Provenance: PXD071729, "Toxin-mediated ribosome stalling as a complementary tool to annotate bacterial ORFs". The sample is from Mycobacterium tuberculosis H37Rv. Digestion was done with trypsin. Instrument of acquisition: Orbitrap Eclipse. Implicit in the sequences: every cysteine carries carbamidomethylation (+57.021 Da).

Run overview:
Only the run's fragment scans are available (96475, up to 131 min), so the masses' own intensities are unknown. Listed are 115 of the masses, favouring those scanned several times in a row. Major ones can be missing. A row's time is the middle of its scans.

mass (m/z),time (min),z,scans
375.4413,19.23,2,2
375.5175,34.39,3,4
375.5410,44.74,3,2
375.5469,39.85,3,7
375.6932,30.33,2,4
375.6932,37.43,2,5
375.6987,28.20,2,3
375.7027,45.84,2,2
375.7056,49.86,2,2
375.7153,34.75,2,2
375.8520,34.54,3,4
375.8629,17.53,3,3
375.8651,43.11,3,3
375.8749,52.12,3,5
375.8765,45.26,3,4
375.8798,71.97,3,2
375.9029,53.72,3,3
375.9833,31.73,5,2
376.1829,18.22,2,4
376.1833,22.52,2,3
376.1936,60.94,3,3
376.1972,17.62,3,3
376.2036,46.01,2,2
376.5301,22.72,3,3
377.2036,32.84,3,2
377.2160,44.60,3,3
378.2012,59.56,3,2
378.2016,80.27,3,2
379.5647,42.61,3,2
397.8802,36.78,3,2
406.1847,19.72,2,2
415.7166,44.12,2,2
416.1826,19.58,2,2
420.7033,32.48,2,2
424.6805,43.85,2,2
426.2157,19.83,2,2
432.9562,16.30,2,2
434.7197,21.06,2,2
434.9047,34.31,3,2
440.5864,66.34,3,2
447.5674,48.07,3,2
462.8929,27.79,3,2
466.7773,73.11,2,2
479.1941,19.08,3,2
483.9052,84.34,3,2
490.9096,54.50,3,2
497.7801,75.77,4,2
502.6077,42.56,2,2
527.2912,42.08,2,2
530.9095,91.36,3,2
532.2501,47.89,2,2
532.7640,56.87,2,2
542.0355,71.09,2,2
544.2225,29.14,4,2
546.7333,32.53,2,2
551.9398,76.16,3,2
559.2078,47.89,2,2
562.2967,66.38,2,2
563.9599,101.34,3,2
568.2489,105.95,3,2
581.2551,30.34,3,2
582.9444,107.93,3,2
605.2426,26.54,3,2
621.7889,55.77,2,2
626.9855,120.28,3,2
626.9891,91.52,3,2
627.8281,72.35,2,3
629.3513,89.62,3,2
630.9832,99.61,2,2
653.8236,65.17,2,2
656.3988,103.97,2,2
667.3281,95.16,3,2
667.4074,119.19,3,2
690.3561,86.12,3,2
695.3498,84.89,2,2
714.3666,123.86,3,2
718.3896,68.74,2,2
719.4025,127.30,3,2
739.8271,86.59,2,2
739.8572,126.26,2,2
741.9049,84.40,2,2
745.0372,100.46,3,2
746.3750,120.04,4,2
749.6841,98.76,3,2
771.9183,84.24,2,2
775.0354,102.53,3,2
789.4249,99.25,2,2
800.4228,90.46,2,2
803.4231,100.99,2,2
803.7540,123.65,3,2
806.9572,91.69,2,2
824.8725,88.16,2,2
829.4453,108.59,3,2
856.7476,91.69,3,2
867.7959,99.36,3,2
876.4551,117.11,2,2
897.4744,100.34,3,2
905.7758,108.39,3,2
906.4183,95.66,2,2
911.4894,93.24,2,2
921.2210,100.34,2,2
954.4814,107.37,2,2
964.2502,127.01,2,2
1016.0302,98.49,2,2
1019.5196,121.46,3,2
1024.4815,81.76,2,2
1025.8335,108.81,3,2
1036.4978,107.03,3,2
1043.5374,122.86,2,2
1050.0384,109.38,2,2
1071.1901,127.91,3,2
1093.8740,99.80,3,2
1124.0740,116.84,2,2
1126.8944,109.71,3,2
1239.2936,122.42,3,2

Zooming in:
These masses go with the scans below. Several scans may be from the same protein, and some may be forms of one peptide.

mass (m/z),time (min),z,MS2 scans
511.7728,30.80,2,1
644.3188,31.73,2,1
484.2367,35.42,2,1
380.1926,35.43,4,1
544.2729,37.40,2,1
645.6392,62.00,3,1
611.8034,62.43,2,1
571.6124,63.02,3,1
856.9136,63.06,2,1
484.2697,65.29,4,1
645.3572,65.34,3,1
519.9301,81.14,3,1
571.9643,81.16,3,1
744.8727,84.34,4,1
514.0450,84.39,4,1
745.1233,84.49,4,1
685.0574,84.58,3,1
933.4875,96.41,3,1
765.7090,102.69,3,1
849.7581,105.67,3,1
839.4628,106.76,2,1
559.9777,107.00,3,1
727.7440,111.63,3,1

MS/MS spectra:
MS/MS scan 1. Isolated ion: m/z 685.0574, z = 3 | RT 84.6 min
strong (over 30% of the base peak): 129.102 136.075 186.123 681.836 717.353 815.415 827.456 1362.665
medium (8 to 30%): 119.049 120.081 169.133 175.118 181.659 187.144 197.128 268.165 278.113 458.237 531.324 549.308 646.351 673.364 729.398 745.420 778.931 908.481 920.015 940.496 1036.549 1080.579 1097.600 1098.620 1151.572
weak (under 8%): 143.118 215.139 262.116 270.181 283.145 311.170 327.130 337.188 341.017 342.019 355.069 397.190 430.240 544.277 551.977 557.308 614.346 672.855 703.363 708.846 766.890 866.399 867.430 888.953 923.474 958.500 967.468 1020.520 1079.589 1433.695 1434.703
Marked peaks: y_1 = 175.118, y_5 = 673.364, y_5^2+ = 337.188, y_9 = 1097.600, y_9^2+ = 549.308, y_12^2+ = 729.398, y_13^2+ = 778.931, y_14^2+ = 827.456, y_16^2+ = 920.015, b_2 = 215.139, y_9-18 = 1079.589, y_9-17 = 1080.579, b_2-18 = 197.128, a_2 = 187.144, internal PVN = 311.170, internal PVNF = 458.237, internal PVNFV = 557.308, imm F = 120.081
Best candidate: TLGKPVNFVPVIDQDVRR - 90%

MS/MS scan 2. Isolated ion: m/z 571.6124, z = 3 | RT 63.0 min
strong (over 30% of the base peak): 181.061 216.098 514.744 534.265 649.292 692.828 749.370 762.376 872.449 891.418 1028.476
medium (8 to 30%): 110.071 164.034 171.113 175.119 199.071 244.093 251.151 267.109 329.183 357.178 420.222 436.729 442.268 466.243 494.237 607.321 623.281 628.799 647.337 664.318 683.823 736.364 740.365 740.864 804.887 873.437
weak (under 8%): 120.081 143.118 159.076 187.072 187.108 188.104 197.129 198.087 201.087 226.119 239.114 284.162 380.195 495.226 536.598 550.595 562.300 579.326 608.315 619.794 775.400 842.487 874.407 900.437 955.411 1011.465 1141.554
Marked peaks: y_1 = 175.119, y_4 = 420.222, y_5 = 534.265, y_6 = 649.292, y_7 = 762.376, y_8 = 891.418, y_9 = 1028.476, y_9^2+ = 514.744, y_10 = 1141.554, y_11^2+ = 628.799, y_12^2+ = 664.318, y_13^2+ = 692.828, y_14^2+ = 749.370, b_2 = 216.098, b_3 = 329.183, y_11-18^2+ = 619.794, y_13-18^2+ = 683.823, y_14-18^2+ = 740.365, y_14-17^2+ = 740.864, y_15-17^2+ = 804.887, b_2-18 = 198.087, b_2-17 = 199.071, a_2 = 188.104, internal LG-28 = 143.118, internal SA = 159.076, internal LG = 171.113, internal AD = 187.072, internal HE-28 = 239.114, internal GAD = 244.093, internal IH = 251.151, internal HE = 267.109, internal LGAD = 357.178, internal IHE = 380.195, imm H = 110.071
Best candidate: SQLGADIHEIDNSASR - 99%

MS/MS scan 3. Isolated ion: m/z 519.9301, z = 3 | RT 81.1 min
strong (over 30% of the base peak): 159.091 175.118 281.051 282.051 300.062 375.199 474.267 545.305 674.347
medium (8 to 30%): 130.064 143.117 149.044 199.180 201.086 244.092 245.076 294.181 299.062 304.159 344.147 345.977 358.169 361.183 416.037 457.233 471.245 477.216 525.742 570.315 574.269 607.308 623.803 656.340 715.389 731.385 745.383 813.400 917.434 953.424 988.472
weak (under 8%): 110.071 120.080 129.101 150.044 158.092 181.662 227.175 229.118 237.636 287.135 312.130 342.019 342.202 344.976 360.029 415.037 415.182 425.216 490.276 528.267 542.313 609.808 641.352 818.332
Marked peaks: y_1 = 175.118, y_2 = 304.159, y_3 = 375.199, y_4 = 474.267, y_4^2+ = 237.636, y_5 = 545.305, y_6 = 674.347, y_7 = 745.383, y_9 = 917.434, y_10 = 988.472, b_2 = 227.175, b_3 = 342.202, b_4 = 471.245, b_5 = 570.315, b_6 = 641.352, b_8 = 813.400, y_1-17 = 158.092, y_2-17 = 287.135, y_3-17 = 358.169, y_6-18 = 656.340, a_2 = 199.180, internal AE = 201.086, internal LD = 229.118, internal AGD = 244.092, internal DE = 245.076, internal DEV = 344.147, internal DEVA = 415.182, internal LDEV = 457.233
Best candidate: LLDEVAGDAEAVAER - 99%
Probably mixed in: SSHIGYGHNPPVVWAIADR (4+), giving b_3 = 312.130, y_3 = 361.183, b_4 = 425.216, y_6 = 731.385, b_9 = 953.424

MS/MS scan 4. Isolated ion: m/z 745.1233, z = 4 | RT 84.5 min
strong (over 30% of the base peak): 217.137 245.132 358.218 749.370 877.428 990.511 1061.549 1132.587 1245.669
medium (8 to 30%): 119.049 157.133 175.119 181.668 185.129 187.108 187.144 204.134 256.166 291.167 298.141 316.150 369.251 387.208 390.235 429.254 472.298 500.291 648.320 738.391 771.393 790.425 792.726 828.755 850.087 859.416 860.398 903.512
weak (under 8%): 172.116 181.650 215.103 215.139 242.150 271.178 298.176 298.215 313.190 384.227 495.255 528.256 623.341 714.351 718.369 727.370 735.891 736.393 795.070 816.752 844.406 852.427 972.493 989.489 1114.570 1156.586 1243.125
Marked peaks: y_1 = 175.119, y_4 = 528.256, y_6 = 738.391, y_7 = 852.427, y_8 = 989.489, y_8^2+ = 495.255, y_21^3+ = 792.726, y_23^3+ = 850.087, b_2 = 215.103, b_3 = 316.150, b_3-18 = 298.141, b_12-17^2+ = 648.320, a_2 = 187.108
Best candidate: DVTITAPVDM[+15.9949]RPFAVVSGDHNPIHTDR isolated at M+1 - 90%

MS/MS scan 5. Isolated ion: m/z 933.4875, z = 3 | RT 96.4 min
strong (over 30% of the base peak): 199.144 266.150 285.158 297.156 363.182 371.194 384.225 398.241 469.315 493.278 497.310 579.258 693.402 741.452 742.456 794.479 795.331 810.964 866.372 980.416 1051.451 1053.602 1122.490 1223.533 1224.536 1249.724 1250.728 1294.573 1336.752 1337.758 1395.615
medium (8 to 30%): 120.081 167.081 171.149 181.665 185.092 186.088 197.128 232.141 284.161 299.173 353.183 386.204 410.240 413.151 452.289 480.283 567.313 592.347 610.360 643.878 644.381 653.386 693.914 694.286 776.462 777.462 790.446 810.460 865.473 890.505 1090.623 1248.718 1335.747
Marked peaks: y_2 = 232.141, y_3 = 363.182, y_5 = 579.258, y_6 = 694.286, y_7 = 795.331, y_8 = 866.372, y_9 = 980.416, y_10 = 1051.451, y_11 = 1122.490, y_12 = 1223.533, y_13 = 1294.573, y_14 = 1395.615, b_2 = 199.144, b_4 = 384.225, b_5 = 497.310, b_8 = 794.479, b_11 = 1090.623, b_5-17 = 480.283, b_8-18 = 776.462, b_8-17 = 777.462, a_2 = 171.149, a_5 = 469.315, internal GQ = 186.088, internal VP = 197.128, internal VGQ = 285.158, internal PAQ = 297.156, internal GQL = 299.173, internal VGQL = 398.241, internal PAQL = 410.240, internal PAQLTV = 610.360, y_12 isotope = 1224.536
Best candidate: VVGQLPTVPAQLTVTATAANATDTDMGR - 99%

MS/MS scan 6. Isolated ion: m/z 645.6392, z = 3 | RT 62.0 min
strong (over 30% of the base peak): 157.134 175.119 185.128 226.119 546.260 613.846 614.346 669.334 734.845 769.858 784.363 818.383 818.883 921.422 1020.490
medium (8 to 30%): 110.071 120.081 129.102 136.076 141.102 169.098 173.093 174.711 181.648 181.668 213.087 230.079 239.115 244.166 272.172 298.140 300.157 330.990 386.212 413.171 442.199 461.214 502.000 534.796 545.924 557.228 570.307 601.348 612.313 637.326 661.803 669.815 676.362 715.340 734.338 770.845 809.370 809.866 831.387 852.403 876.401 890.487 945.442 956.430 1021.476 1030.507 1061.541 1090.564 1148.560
Marked peaks: y_1 = 175.119, y_2 = 272.172, y_3 = 386.212, y_5 = 612.313, y_6 = 669.334, y_7 = 784.363, y_8 = 921.422, y_8^2+ = 461.214, y_9 = 1020.490, y_10 = 1148.560, y_11^2+ = 669.815, y_12^2+ = 734.338, y_13^2+ = 769.858, y_14^2+ = 818.383, y_14^3+ = 545.924, b_2 = 185.128, b_3 = 300.157, y_14-18^2+ = 809.370, y_14-17^2+ = 809.866, a_2 = 157.134, internal PA-28 = 141.102, internal PA = 169.098, internal DP = 213.087, internal PAE = 298.140, internal DPAE = 413.171, internal PAEW[+3.9949]QV = 715.340, imm H = 110.071, y_12^2+ isotope = 734.845, y_14^2+ isotope = 818.883
Best candidate: IADPAEW[+3.9949]QVHDGPENPR - 90%

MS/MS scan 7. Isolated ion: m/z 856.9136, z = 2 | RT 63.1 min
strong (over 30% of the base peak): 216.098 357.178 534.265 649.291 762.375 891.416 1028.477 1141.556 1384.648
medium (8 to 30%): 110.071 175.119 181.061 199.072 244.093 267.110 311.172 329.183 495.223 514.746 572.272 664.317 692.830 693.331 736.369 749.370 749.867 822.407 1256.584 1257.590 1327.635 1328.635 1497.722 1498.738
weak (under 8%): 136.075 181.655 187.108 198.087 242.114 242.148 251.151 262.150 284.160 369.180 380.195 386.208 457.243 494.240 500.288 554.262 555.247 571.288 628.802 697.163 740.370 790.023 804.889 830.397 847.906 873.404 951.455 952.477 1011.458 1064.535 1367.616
Same neutral mass as scan 2, at another charge and at about the same time. Recurring here: that scan's y_8, y_9, y_9^2+, y_10, y_11^2+, y_12^2+, y_13^2+ and y_14^2+.
Marked peaks: y_1 = 175.119, y_2 = 262.150, y_5 = 534.265, y_6 = 649.291, y_7 = 762.375, y_8 = 891.416, y_9 = 1028.477, y_9^2+ = 514.746, y_10 = 1141.556, y_10^2+ = 571.288, y_11 = 1256.584, y_11^2+ = 628.802, y_12 = 1327.635, y_12^2+ = 664.317, y_13 = 1384.648, y_13^2+ = 692.830, y_14 = 1497.722, y_14^2+ = 749.370, b_2 = 216.098, b_3 = 329.183, b_4 = 386.208, b_5 = 457.243, b_6 = 572.272, b_8 = 822.407, b_9 = 951.455, b_10 = 1064.535, y_8-18 = 873.404, y_9-17 = 1011.458, y_13-17 = 1367.616, y_14-18^2+ = 740.370, y_15-17^2+ = 804.889, b_2-18 = 198.087, b_2-17 = 199.072, b_3-18 = 311.172, b_4-17 = 369.180, b_6-18 = 554.262, b_6-17 = 555.247, precursor-18^2+ = 847.906, internal QL = 242.148, internal GAD = 244.093, internal IH = 251.151, internal HE = 267.110, internal LGAD = 357.178, internal IHE = 380.195, internal DIHE = 495.223, imm H = 110.071, y_13^2+ isotope = 693.331, y_14^2+ isotope = 749.867, y_11 isotope = 1257.590, y_12 isotope = 1328.635, y_14 isotope = 1498.738
Best candidate: SQLGADIHEIDNSASR - 99%

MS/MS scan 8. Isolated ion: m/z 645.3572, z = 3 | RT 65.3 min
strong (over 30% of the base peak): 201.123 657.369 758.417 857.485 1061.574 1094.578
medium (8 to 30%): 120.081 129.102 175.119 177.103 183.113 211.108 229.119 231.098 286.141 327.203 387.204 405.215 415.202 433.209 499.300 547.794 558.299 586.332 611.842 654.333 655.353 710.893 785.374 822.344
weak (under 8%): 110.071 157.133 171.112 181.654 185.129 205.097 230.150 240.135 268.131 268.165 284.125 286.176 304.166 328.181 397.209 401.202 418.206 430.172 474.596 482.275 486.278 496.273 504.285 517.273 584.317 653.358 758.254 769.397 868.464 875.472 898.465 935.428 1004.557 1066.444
Marked peaks: y_1 = 175.119, y_4 = 418.206, y_5 = 517.273, y_6 = 654.333, y_7 = 785.374, y_8 = 898.465, y_10 = 1094.578, y_10^2+ = 547.794, y_11^2+ = 611.842, y_13^2+ = 710.893, y_16^2+ = 875.472, b_2 = 185.129, b_3 = 286.176, y_12-18^2+ = 653.358, b_3-18 = 268.165, b_4-18 = 397.209, b_5-18 = 496.273, a_2 = 157.133, internal PTK = 327.203, internal ATEV = 401.202, imm H = 110.071
Best candidate: IATEVPTKPVIMHVEGGR - 99%
Probably mixed in: EVGFVTASPGAVR (2+), giving b_2 = 229.119, b_3 = 286.141, b_4 = 433.209, y_5 = 499.300, y_6 = 586.332, y_7 = 657.369, y_8 = 758.417, y_9 = 857.485, y_10 = 1004.557, y_11 = 1061.574

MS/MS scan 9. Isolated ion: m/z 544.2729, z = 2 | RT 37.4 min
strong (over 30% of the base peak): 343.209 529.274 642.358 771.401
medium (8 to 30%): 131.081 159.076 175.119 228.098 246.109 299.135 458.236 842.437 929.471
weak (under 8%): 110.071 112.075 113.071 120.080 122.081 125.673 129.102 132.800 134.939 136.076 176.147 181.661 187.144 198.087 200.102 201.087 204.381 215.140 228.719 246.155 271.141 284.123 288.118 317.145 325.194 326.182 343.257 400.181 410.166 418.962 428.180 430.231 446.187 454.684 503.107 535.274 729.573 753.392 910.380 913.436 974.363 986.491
Marked peaks: y_1 = 175.119, y_2 = 246.155, y_3 = 343.209, y_4 = 458.236, y_5 = 529.274, y_6 = 642.358, y_7 = 771.401, y_8 = 842.437, y_9 = 929.471, y_10 = 986.491, b_2 = 159.076, b_3 = 246.109, b_4 = 317.145, b_5 = 446.187, b_10 = 913.436, y_3-17 = 326.182, y_7-18 = 753.392, b_3-18 = 228.098, b_4-18 = 299.135, b_5-18 = 428.180, a_2 = 131.081, precursor-18^2+ = 535.274, internal AE = 201.087, internal ADP = 284.123, internal SAE = 288.118
Best candidate: TGSAELADPAR - 99%

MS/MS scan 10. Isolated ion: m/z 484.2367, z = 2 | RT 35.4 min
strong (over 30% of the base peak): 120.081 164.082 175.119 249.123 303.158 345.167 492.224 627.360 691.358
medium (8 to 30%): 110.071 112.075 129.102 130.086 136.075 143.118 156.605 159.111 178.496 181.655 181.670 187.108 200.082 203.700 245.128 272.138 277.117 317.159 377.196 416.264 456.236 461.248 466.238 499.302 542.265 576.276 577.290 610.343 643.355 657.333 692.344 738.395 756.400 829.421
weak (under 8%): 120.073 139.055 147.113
Marked peaks: y_1 = 175.119, y_3 = 416.264, y_5 = 691.358, b_2 = 277.117, y_4-64 = 499.302, y_5-64 = 627.360, y_6-64 = 756.400, a_2 = 249.123, imm F = 120.081
Best candidate: FEQM[+15.9949]LQR - 85% / something else - 15%

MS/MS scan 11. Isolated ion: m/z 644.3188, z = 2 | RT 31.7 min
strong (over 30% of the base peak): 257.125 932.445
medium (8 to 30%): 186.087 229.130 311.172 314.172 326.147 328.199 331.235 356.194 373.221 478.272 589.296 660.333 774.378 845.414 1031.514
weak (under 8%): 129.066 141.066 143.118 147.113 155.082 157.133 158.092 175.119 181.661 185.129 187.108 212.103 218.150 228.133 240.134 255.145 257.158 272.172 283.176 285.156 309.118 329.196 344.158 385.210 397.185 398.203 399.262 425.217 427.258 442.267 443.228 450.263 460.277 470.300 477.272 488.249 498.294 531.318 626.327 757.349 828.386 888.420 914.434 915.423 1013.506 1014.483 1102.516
Marked peaks: y_1 = 175.119, y_2 = 272.172, y_3 = 373.221, y_4 = 488.249, y_5 = 589.296, y_6 = 660.333, y_7 = 774.378, y_8 = 845.414, y_9 = 932.445, y_10 = 1031.514, b_2 = 129.066, b_3 = 186.087, b_4 = 257.125, b_5 = 356.194, b_6 = 443.228, b_11 = 915.423, y_2-17 = 255.145, y_7-17 = 757.349, y_8-17 = 828.386, y_9-18 = 914.434, y_10-18 = 1013.506, y_10-17 = 1014.483, b_6-18 = 425.217, a_3 = 158.092, a_4 = 229.130, a_5 = 328.199, internal VS = 187.108, internal GAV = 228.133, internal GGAV = 285.156, internal SANA = 344.158
Best candidate: AGGAVSANATDTPR - 99%

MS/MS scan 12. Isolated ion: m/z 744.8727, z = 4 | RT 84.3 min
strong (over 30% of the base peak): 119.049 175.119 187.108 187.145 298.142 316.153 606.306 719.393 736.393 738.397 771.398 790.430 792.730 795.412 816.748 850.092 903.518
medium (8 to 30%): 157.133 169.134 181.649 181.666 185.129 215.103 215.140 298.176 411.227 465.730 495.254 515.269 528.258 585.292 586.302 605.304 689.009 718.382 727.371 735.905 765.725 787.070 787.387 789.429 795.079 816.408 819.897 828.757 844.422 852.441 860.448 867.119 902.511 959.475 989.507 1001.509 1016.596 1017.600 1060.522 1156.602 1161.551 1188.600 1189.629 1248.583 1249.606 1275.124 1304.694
Marked peaks: y_1 = 175.119, y_4 = 528.258, y_6 = 738.397, y_7 = 852.441, y_8 = 989.507, y_8^2+ = 495.254, y_10 = 1161.551, y_11 = 1248.583, y_18^3+ = 689.009, y_21^2+ = 1188.600, y_21^3+ = 792.730, y_22^3+ = 816.408, y_23^3+ = 850.092, b_2 = 215.103, b_3 = 316.153, b_3-18 = 298.142, b_4-18 = 411.227, a_2 = 187.108, internal TI-28 = 187.145, internal TI = 215.140, y_22^3+ isotope = 816.748
Best candidate: DVTITAPVDM[+15.9949]RPFAVVSGDHNPIHTDR - 99%

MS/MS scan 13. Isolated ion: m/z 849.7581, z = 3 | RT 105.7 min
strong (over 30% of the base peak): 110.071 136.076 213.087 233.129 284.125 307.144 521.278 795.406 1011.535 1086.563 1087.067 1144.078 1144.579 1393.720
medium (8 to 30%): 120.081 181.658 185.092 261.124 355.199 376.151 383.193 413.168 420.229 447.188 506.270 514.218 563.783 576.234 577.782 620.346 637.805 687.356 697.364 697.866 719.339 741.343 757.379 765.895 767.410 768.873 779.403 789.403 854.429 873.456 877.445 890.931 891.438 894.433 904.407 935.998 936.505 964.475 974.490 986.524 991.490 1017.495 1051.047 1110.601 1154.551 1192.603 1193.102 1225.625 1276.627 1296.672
Marked peaks: y_2 = 307.144, y_3 = 420.229, y_4 = 521.278, y_5 = 620.346, y_6 = 767.410, y_8 = 1011.535, y_8^2+ = 506.270, y_9 = 1110.601, y_10 = 1225.625, y_11 = 1296.672, y_12 = 1393.720, y_12^2+ = 697.364, y_13^2+ = 765.895, y_16^2+ = 935.998, y_17^2+ = 986.524, y_18^2+ = 1051.047, y_19^2+ = 1086.563, y_20^2+ = 1144.078, y_21^2+ = 1192.603, y_21^3+ = 795.406, b_2 = 261.124, b_3 = 376.151, b_4 = 447.188, b_5 = 576.234, b_8 = 904.407, b_9 = 1017.495, b_10 = 1154.551, b_10^2+ = 577.782, b_13^2+ = 719.339, b_14^2+ = 768.873, b_16^2+ = 890.931, b_17^2+ = 964.475, y_13-17^2+ = 757.379, a_2 = 233.129, internal PD-28 = 185.092, internal PD = 213.087, internal PDA = 284.125, internal PADV = 383.193, internal PDAE = 413.168, internal PDAET = 514.218, imm H = 110.071, imm F = 120.081, imm Y = 136.076, y_12^2+ isotope = 697.866, b_16^2+ isotope = 891.438, y_16^2+ isotope = 936.505, y_19^2+ isotope = 1087.067, y_20^2+ isotope = 1144.579, y_21^2+ isotope = 1193.102
Best candidate: YPDAETVQLHPADVPFFVTLCK - 99%

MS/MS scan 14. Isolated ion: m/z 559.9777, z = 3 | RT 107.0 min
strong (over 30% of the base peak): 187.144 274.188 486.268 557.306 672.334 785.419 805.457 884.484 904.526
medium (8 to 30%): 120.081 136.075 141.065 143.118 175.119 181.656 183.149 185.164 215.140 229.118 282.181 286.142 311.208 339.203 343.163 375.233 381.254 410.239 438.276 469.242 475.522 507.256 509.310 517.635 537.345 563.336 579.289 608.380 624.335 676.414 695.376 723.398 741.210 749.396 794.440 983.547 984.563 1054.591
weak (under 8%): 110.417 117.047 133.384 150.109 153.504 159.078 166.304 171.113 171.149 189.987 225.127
Marked peaks: y_1 = 175.119, y_2 = 274.188, y_4 = 486.268, y_5 = 557.306, y_6 = 672.334, y_7 = 785.419, y_8 = 884.484, y_9 = 983.547, y_10 = 1054.591, b_3 = 286.142, b_7 = 624.335, b_8 = 695.376, b_9 = 794.440, y_4-17 = 469.242, a_2 = 159.078, internal VA-28 = 143.118, internal VA = 171.113, internal LD = 229.118, internal PLA = 282.181, internal AGPL = 339.203, internal DVAG = 343.163, internal PLAV = 381.254
Best candidate: ADVAGPLAVVLDAPDVR - 99%

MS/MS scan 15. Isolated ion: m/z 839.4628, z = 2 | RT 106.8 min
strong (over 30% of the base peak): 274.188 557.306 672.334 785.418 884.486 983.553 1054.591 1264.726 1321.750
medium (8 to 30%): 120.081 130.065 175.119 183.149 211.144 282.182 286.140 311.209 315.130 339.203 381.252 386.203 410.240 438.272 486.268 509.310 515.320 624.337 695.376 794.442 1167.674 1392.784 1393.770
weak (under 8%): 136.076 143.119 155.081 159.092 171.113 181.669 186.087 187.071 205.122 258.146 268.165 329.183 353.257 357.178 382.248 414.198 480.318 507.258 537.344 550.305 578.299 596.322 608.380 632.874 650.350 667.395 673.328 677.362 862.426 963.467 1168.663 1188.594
Same neutral mass as scan 14, at another charge and at about the same time. The peaks in common include that scan's y_2, y_4, y_5, y_6, y_7, y_8, y_9 and y_10.
Marked peaks: y_1 = 175.119, y_2 = 274.188, y_4 = 486.268, y_5 = 557.306, y_6 = 672.334, y_7 = 785.418, y_8 = 884.486, y_9 = 983.553, y_10 = 1054.591, y_11 = 1167.674, y_12 = 1264.726, y_12^2+ = 632.874, y_13 = 1321.750, y_14 = 1392.784, b_2 = 187.071, b_3 = 286.140, b_4 = 357.178, b_5 = 414.198, b_7 = 624.337, b_8 = 695.376, b_9 = 794.442, b_8-18 = 677.362, a_3 = 258.146, a_4 = 329.183, a_5 = 386.203, internal VA-28 = 143.119, internal GP = 155.081, internal VA = 171.113, internal PL-28 = 183.149, internal PL = 211.144, internal GPL = 268.165, internal PLA = 282.182, internal AGPL = 339.203, internal PLAV = 381.252, internal PLAVV = 480.318
Best candidate: ADVAGPLAVVLDAPDVR - 99%

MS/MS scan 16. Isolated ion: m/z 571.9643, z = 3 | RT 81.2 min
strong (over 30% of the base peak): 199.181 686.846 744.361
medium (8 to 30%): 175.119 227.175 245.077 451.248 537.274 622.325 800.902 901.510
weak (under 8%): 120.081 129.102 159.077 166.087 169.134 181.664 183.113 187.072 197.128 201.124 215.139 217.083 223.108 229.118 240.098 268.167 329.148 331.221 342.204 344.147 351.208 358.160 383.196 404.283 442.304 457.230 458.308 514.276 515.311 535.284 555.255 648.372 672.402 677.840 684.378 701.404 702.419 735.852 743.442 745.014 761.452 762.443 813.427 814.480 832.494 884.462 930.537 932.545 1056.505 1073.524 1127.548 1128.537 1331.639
Against scan 3, this peptide measures about 156.10 Da heavier. The peaks in common include that scan's b_2, b_3 and y_1. Shifted by that mass: that scan's y_5 to 701.404 (y_6 here), y_9 to 1073.524 (y_10 here).
Marked peaks: y_1 = 175.119, y_2 = 331.221, y_6 = 701.404, y_6^2+ = 351.208, y_8^2+ = 451.248, y_10 = 1073.524, y_10^2+ = 537.274, y_12^2+ = 622.325, y_13^2+ = 686.846, y_14^2+ = 744.361, y_15^2+ = 800.902, b_2 = 227.175, b_3 = 342.204, y_4-17 = 514.276, y_6-17 = 684.378, y_7-17 = 813.427, y_8-17 = 884.462, y_10-17 = 1056.505, y_11-17 = 1127.548, y_13-18^2+ = 677.840, y_14-17^2+ = 735.852, a_2 = 199.181, internal DA-28 = 159.077, internal DA = 187.072, internal LD-28 = 201.124, internal DE-28 = 217.083, internal LD = 229.118, internal DE = 245.077, internal DEV = 344.147, internal LDE = 358.160, internal LDEV = 457.230
Best candidate: LLDEVAGDAEAVAERR - 99%
Probably mixed in: IPVALLTTTGR (2+), giving y_5 = 535.284, y_6 = 648.372, y_7 = 761.452, y_8 = 832.494

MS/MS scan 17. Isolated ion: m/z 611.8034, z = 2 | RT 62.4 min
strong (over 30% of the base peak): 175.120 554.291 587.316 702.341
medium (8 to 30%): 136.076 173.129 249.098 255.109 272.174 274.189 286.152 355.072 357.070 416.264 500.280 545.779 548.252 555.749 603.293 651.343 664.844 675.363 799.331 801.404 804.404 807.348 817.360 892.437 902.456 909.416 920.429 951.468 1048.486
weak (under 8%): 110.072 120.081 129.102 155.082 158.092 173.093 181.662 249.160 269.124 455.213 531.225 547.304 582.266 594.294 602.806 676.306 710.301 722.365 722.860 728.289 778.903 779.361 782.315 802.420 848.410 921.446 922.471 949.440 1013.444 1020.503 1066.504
Marked peaks: y_1 = 175.120, y_3 = 416.264, y_4 = 547.304, y_5 = 675.363, y_6 = 804.404, y_7 = 951.468, y_8^2+ = 554.291, b_4 = 548.252, b_5 = 676.306, b_6 = 807.348, b_7 = 920.429, b_8 = 1048.486, y_1-17 = 158.092, y_2-17 = 286.152, y_8-17^2+ = 545.779, b_2-17 = 255.109, b_4-17 = 531.225, a_7 = 892.437, precursor-18^2+ = 602.806, precursor-17^2+ = 603.293, imm F = 120.081
Best candidate: DRFEQMLQR - 99%

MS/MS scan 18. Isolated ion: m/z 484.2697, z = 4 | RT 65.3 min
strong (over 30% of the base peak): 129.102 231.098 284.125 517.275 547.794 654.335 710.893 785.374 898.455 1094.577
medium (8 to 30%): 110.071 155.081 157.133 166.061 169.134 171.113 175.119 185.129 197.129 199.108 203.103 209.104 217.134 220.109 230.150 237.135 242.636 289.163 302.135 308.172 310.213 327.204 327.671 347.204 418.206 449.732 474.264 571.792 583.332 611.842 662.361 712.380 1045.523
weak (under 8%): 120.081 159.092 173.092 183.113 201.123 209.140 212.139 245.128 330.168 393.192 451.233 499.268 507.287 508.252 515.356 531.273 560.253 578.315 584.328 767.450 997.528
Same neutral mass as scan 8, in a different charge state and at about the same time. Shared peaks include that scan's y_5, y_6, y_7, y_8, y_10, y_10^2+, y_11^2+ and y_13^2+.
Marked peaks: y_1 = 175.119, y_3 = 289.163, y_4 = 418.206, y_5 = 517.275, y_6 = 654.335, y_6^2+ = 327.671, y_7 = 785.374, y_7^2+ = 393.192, y_8 = 898.455, y_8^2+ = 449.732, y_9 = 997.528, y_9^2+ = 499.268, y_10 = 1094.577, y_10^2+ = 547.794, y_11^2+ = 611.842, y_12^2+ = 662.361, y_13^2+ = 710.893, y_13^3+ = 474.264, y_14^3+ = 507.287, b_2 = 185.129, a_2 = 157.133, internal AT-18 = 155.081, internal VP-28 = 169.134, internal PT-28 = 171.113, internal AT = 173.092, internal VP = 197.129, internal PT = 199.108, internal TE-28 = 203.103, internal TK-18 = 212.139, internal TK = 230.150, internal TE = 231.098, internal ATE-18 = 284.125, internal ATE = 302.135, internal PVI = 310.213, internal PTK = 327.204, internal TEV = 330.168, internal PVIMH = 578.315, imm H = 110.071
Best candidate: IATEVPTKPVIMHVEGGR - 99%
Probably mixed in: VHAPFWEVHATR (3+), giving b_2 = 237.135, b_3 = 308.172, y_3 = 347.204, y_5 = 583.332, y_6 = 712.380, y_8 = 1045.523

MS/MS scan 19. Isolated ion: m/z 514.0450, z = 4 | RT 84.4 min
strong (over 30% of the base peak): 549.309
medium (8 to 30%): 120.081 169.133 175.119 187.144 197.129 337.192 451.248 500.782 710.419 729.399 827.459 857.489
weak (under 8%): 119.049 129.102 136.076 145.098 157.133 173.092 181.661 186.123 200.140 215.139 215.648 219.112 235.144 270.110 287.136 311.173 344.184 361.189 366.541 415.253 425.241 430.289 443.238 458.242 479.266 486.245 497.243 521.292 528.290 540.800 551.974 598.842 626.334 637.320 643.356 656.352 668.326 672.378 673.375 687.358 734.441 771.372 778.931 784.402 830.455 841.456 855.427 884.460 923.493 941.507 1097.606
The same neutral mass as scan 1, at another charge and at about the same time. Recurring here: scan 1's y_1, y_5, y_5^2+, y_9, y_9^2+, y_12^2+, y_13^2+ and y_14^2+.
Marked peaks: y_1 = 175.119, y_3 = 430.289, y_3^2+ = 215.648, y_5 = 673.375, y_5^2+ = 337.192, y_7^2+ = 451.248, y_8^2+ = 500.782, y_9 = 1097.606, y_9^2+ = 549.309, y_9^3+ = 366.541, y_10^2+ = 598.842, y_11^2+ = 672.378, y_12^2+ = 729.399, y_13^2+ = 778.931, y_14^2+ = 827.459, y_14^3+ = 551.974, b_2 = 215.139, b_7 = 710.419, b_8 = 857.489, y_4-17 = 528.290, y_5-17 = 656.352, y_6-17 = 771.372, y_7-17 = 884.460, y_9-17^2+ = 540.800, b_2-18 = 197.129, a_2 = 187.144, internal GK = 186.123, internal PVN = 311.173, internal VNF = 361.189, internal PVID = 425.241, internal PVNF = 458.242, internal PVIDQD = 668.326, imm F = 120.081
Best candidate: TLGKPVNFVPVIDQDVRR - 99%

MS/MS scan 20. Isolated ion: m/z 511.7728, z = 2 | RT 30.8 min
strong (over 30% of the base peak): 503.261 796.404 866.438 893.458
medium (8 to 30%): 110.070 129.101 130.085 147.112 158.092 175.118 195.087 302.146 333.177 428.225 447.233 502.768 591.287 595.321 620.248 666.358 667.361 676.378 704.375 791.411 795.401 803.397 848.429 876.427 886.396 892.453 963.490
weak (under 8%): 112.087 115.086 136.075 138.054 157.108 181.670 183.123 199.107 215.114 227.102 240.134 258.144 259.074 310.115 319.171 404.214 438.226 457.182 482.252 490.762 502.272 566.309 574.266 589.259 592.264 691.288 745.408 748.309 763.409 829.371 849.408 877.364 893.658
Marked peaks: y_1 = 175.118, y_3 = 319.171, y_5 = 595.321, y_7 = 795.401, y_8 = 866.438, b_4 = 428.225, b_5 = 591.287, b_6 = 704.375, b_7 = 791.411, b_8 = 848.429, y_1-18 = 157.108, y_1-17 = 158.092, y_2-17 = 215.114, y_3-17 = 302.146, y_8-17 = 849.408, b_5-17 = 574.266, a_6 = 676.378, a_7 = 763.409, precursor-18^2+ = 502.768, precursor-17^2+ = 503.261, internal LSG-18 = 240.134, internal LSG = 258.144, imm R-17 = 112.087, imm Y = 136.075
Best candidate: RAAEYLSGR - 99%
Probably mixed in: HGDFYAGEK (2+), giving y_1 = 147.112, b_2 = 195.087, b_3 = 310.115, y_3 = 333.177, y_4 = 404.214, b_4 = 457.182, b_5 = 620.248, b_6 = 691.288, b_7 = 748.309, y_7 = 829.371, y_8 = 886.396

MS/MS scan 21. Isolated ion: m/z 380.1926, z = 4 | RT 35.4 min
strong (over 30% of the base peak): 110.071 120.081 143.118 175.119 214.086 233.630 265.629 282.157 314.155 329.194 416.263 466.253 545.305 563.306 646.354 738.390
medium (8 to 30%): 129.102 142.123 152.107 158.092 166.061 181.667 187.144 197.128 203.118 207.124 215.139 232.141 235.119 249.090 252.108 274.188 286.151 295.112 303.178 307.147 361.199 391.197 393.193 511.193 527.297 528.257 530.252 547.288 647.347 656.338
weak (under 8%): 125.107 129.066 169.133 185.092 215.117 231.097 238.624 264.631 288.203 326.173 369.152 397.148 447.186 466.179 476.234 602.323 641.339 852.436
Relative to scan 12, the neutral mass is about 1458.72 Da lighter. The peaks in common include that scan's y_1, y_4, y_6 and y_7.
Marked peaks: y_1 = 175.119, y_3 = 391.197, y_4 = 528.257, y_4^2+ = 264.631, y_5 = 641.339, y_6 = 738.390, y_7 = 852.436, y_1-17 = 158.092, a_2 = 143.118, imm H = 110.071
Best candidate: AVVSGDHNPIHTDR - 90%

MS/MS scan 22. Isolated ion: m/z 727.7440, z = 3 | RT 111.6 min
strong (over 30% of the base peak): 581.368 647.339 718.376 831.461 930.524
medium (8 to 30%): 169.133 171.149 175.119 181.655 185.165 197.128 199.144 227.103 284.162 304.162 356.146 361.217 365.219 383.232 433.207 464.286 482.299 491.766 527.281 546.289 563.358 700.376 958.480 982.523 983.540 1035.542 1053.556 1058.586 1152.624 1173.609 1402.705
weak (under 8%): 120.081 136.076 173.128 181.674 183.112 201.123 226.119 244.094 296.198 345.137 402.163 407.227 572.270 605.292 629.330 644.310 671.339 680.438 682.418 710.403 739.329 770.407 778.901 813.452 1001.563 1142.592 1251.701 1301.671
Marked peaks: y_1 = 175.119, y_2 = 304.162, y_3 = 433.207, y_4 = 546.289, y_5 = 647.339, y_6 = 718.376, y_7 = 831.461, y_8 = 930.524, y_9 = 1001.563, y_10 = 1058.586, y_11 = 1173.609, y_13 = 1301.671, y_14 = 1402.705, b_2 = 199.144, b_3 = 296.198, b_5 = 482.299, b_6 = 581.368, b_7 = 680.438, b_14 = 1251.701, y_5-18 = 629.330, y_7-18 = 813.452, y_7-18^2+ = 407.227, y_9-18 = 983.540, b_5-18 = 464.286, b_6-18 = 563.358, a_2 = 171.149, internal VP-28 = 169.133, internal VT-28 = 173.128, internal VT-18 = 183.112, internal VP = 197.128, internal VT = 201.123, internal GAD = 244.094, internal PVS = 284.162, internal VPVS = 383.232
Best candidate: VVPVSVVVTGADGAVIATLEER - 98%

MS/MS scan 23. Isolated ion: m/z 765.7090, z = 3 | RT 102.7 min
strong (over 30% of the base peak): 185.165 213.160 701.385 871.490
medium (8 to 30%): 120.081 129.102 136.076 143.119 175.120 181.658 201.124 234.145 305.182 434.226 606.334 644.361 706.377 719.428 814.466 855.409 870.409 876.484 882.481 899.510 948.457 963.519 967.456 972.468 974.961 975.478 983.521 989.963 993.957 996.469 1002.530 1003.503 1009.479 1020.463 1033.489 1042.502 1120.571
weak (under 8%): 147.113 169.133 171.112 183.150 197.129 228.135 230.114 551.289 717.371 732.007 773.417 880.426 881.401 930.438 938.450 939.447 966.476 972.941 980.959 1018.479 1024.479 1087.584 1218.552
Marked peaks: y_1 = 175.120, y_4 = 606.334, y_5 = 719.428, y_6 = 882.481, y_7 = 983.521, b_8 = 880.426, b_10-17 = 1033.489, imm F = 120.081, imm Y = 136.076
Best candidate: TAKPYFGDVADM[+15.9949]TYLQW[+3.9949]LR - 40% / something else - 60%

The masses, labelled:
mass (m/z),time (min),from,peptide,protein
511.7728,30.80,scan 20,RAAEYLSGR,fas
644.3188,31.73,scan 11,AGGAVSANATDTPR,fas
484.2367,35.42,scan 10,FEQM[+15.9949]LQR,fas
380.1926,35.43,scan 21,AVVSGDHNPIHTDR,fas
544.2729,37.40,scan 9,TGSAELADPAR,fas
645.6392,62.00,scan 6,IADPAEW[+3.9949]QVHDGPENPR,fas
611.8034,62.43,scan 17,DRFEQMLQR,fas
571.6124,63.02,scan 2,SQLGADIHEIDNSASR,fas
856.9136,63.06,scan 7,SQLGADIHEIDNSASR,fas
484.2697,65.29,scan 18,IATEVPTKPVIMHVEGGR,fas
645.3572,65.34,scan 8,IATEVPTKPVIMHVEGGR,fas
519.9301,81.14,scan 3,LLDEVAGDAEAVAER,fas
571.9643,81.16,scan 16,LLDEVAGDAEAVAERR,fas
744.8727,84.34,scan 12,DVTITAPVDM[+15.9949]RPFAVVSGDHNPIHTDR,fas
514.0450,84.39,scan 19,TLGKPVNFVPVIDQDVRR,fas
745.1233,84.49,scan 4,DVTITAPVDM[+15.9949]RPFAVVSGDHNPIHTDR isolated at M+1,fas
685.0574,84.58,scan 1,TLGKPVNFVPVIDQDVRR,fas
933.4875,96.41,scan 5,VVGQLPTVPAQLTVTATAANATDTDMGR,fas
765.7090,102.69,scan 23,TAKPYFGDVADM[+15.9949]TYLQW[+3.9949]LR (only a guess),"fas, if the peptide is right"
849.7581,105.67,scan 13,YPDAETVQLHPADVPFFVTLCK,fas
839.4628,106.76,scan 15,ADVAGPLAVVLDAPDVR,fas
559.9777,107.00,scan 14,ADVAGPLAVVLDAPDVR,fas
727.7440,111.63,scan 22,VVPVSVVVTGADGAVIATLEER,fas

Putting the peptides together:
- Scans 1, 2, 3, 4, 5, 6, 7, 8, 9, 10, 11, 12, 13, 14, 15, 16, 17, 18, 19, 20, 21 and 22: 17 peptides of Probable fatty acid synthase Fas (Fatty acid synthetase) (fas, P95029). These scans cover residues 553-570, 610-618, 679-694, 698-713, 771-779, 816-855, 927-943, 956-972, 1126-1175, 1182-1206 and 1211-1237 of its 3069 residues. Scan 23 may belong here too.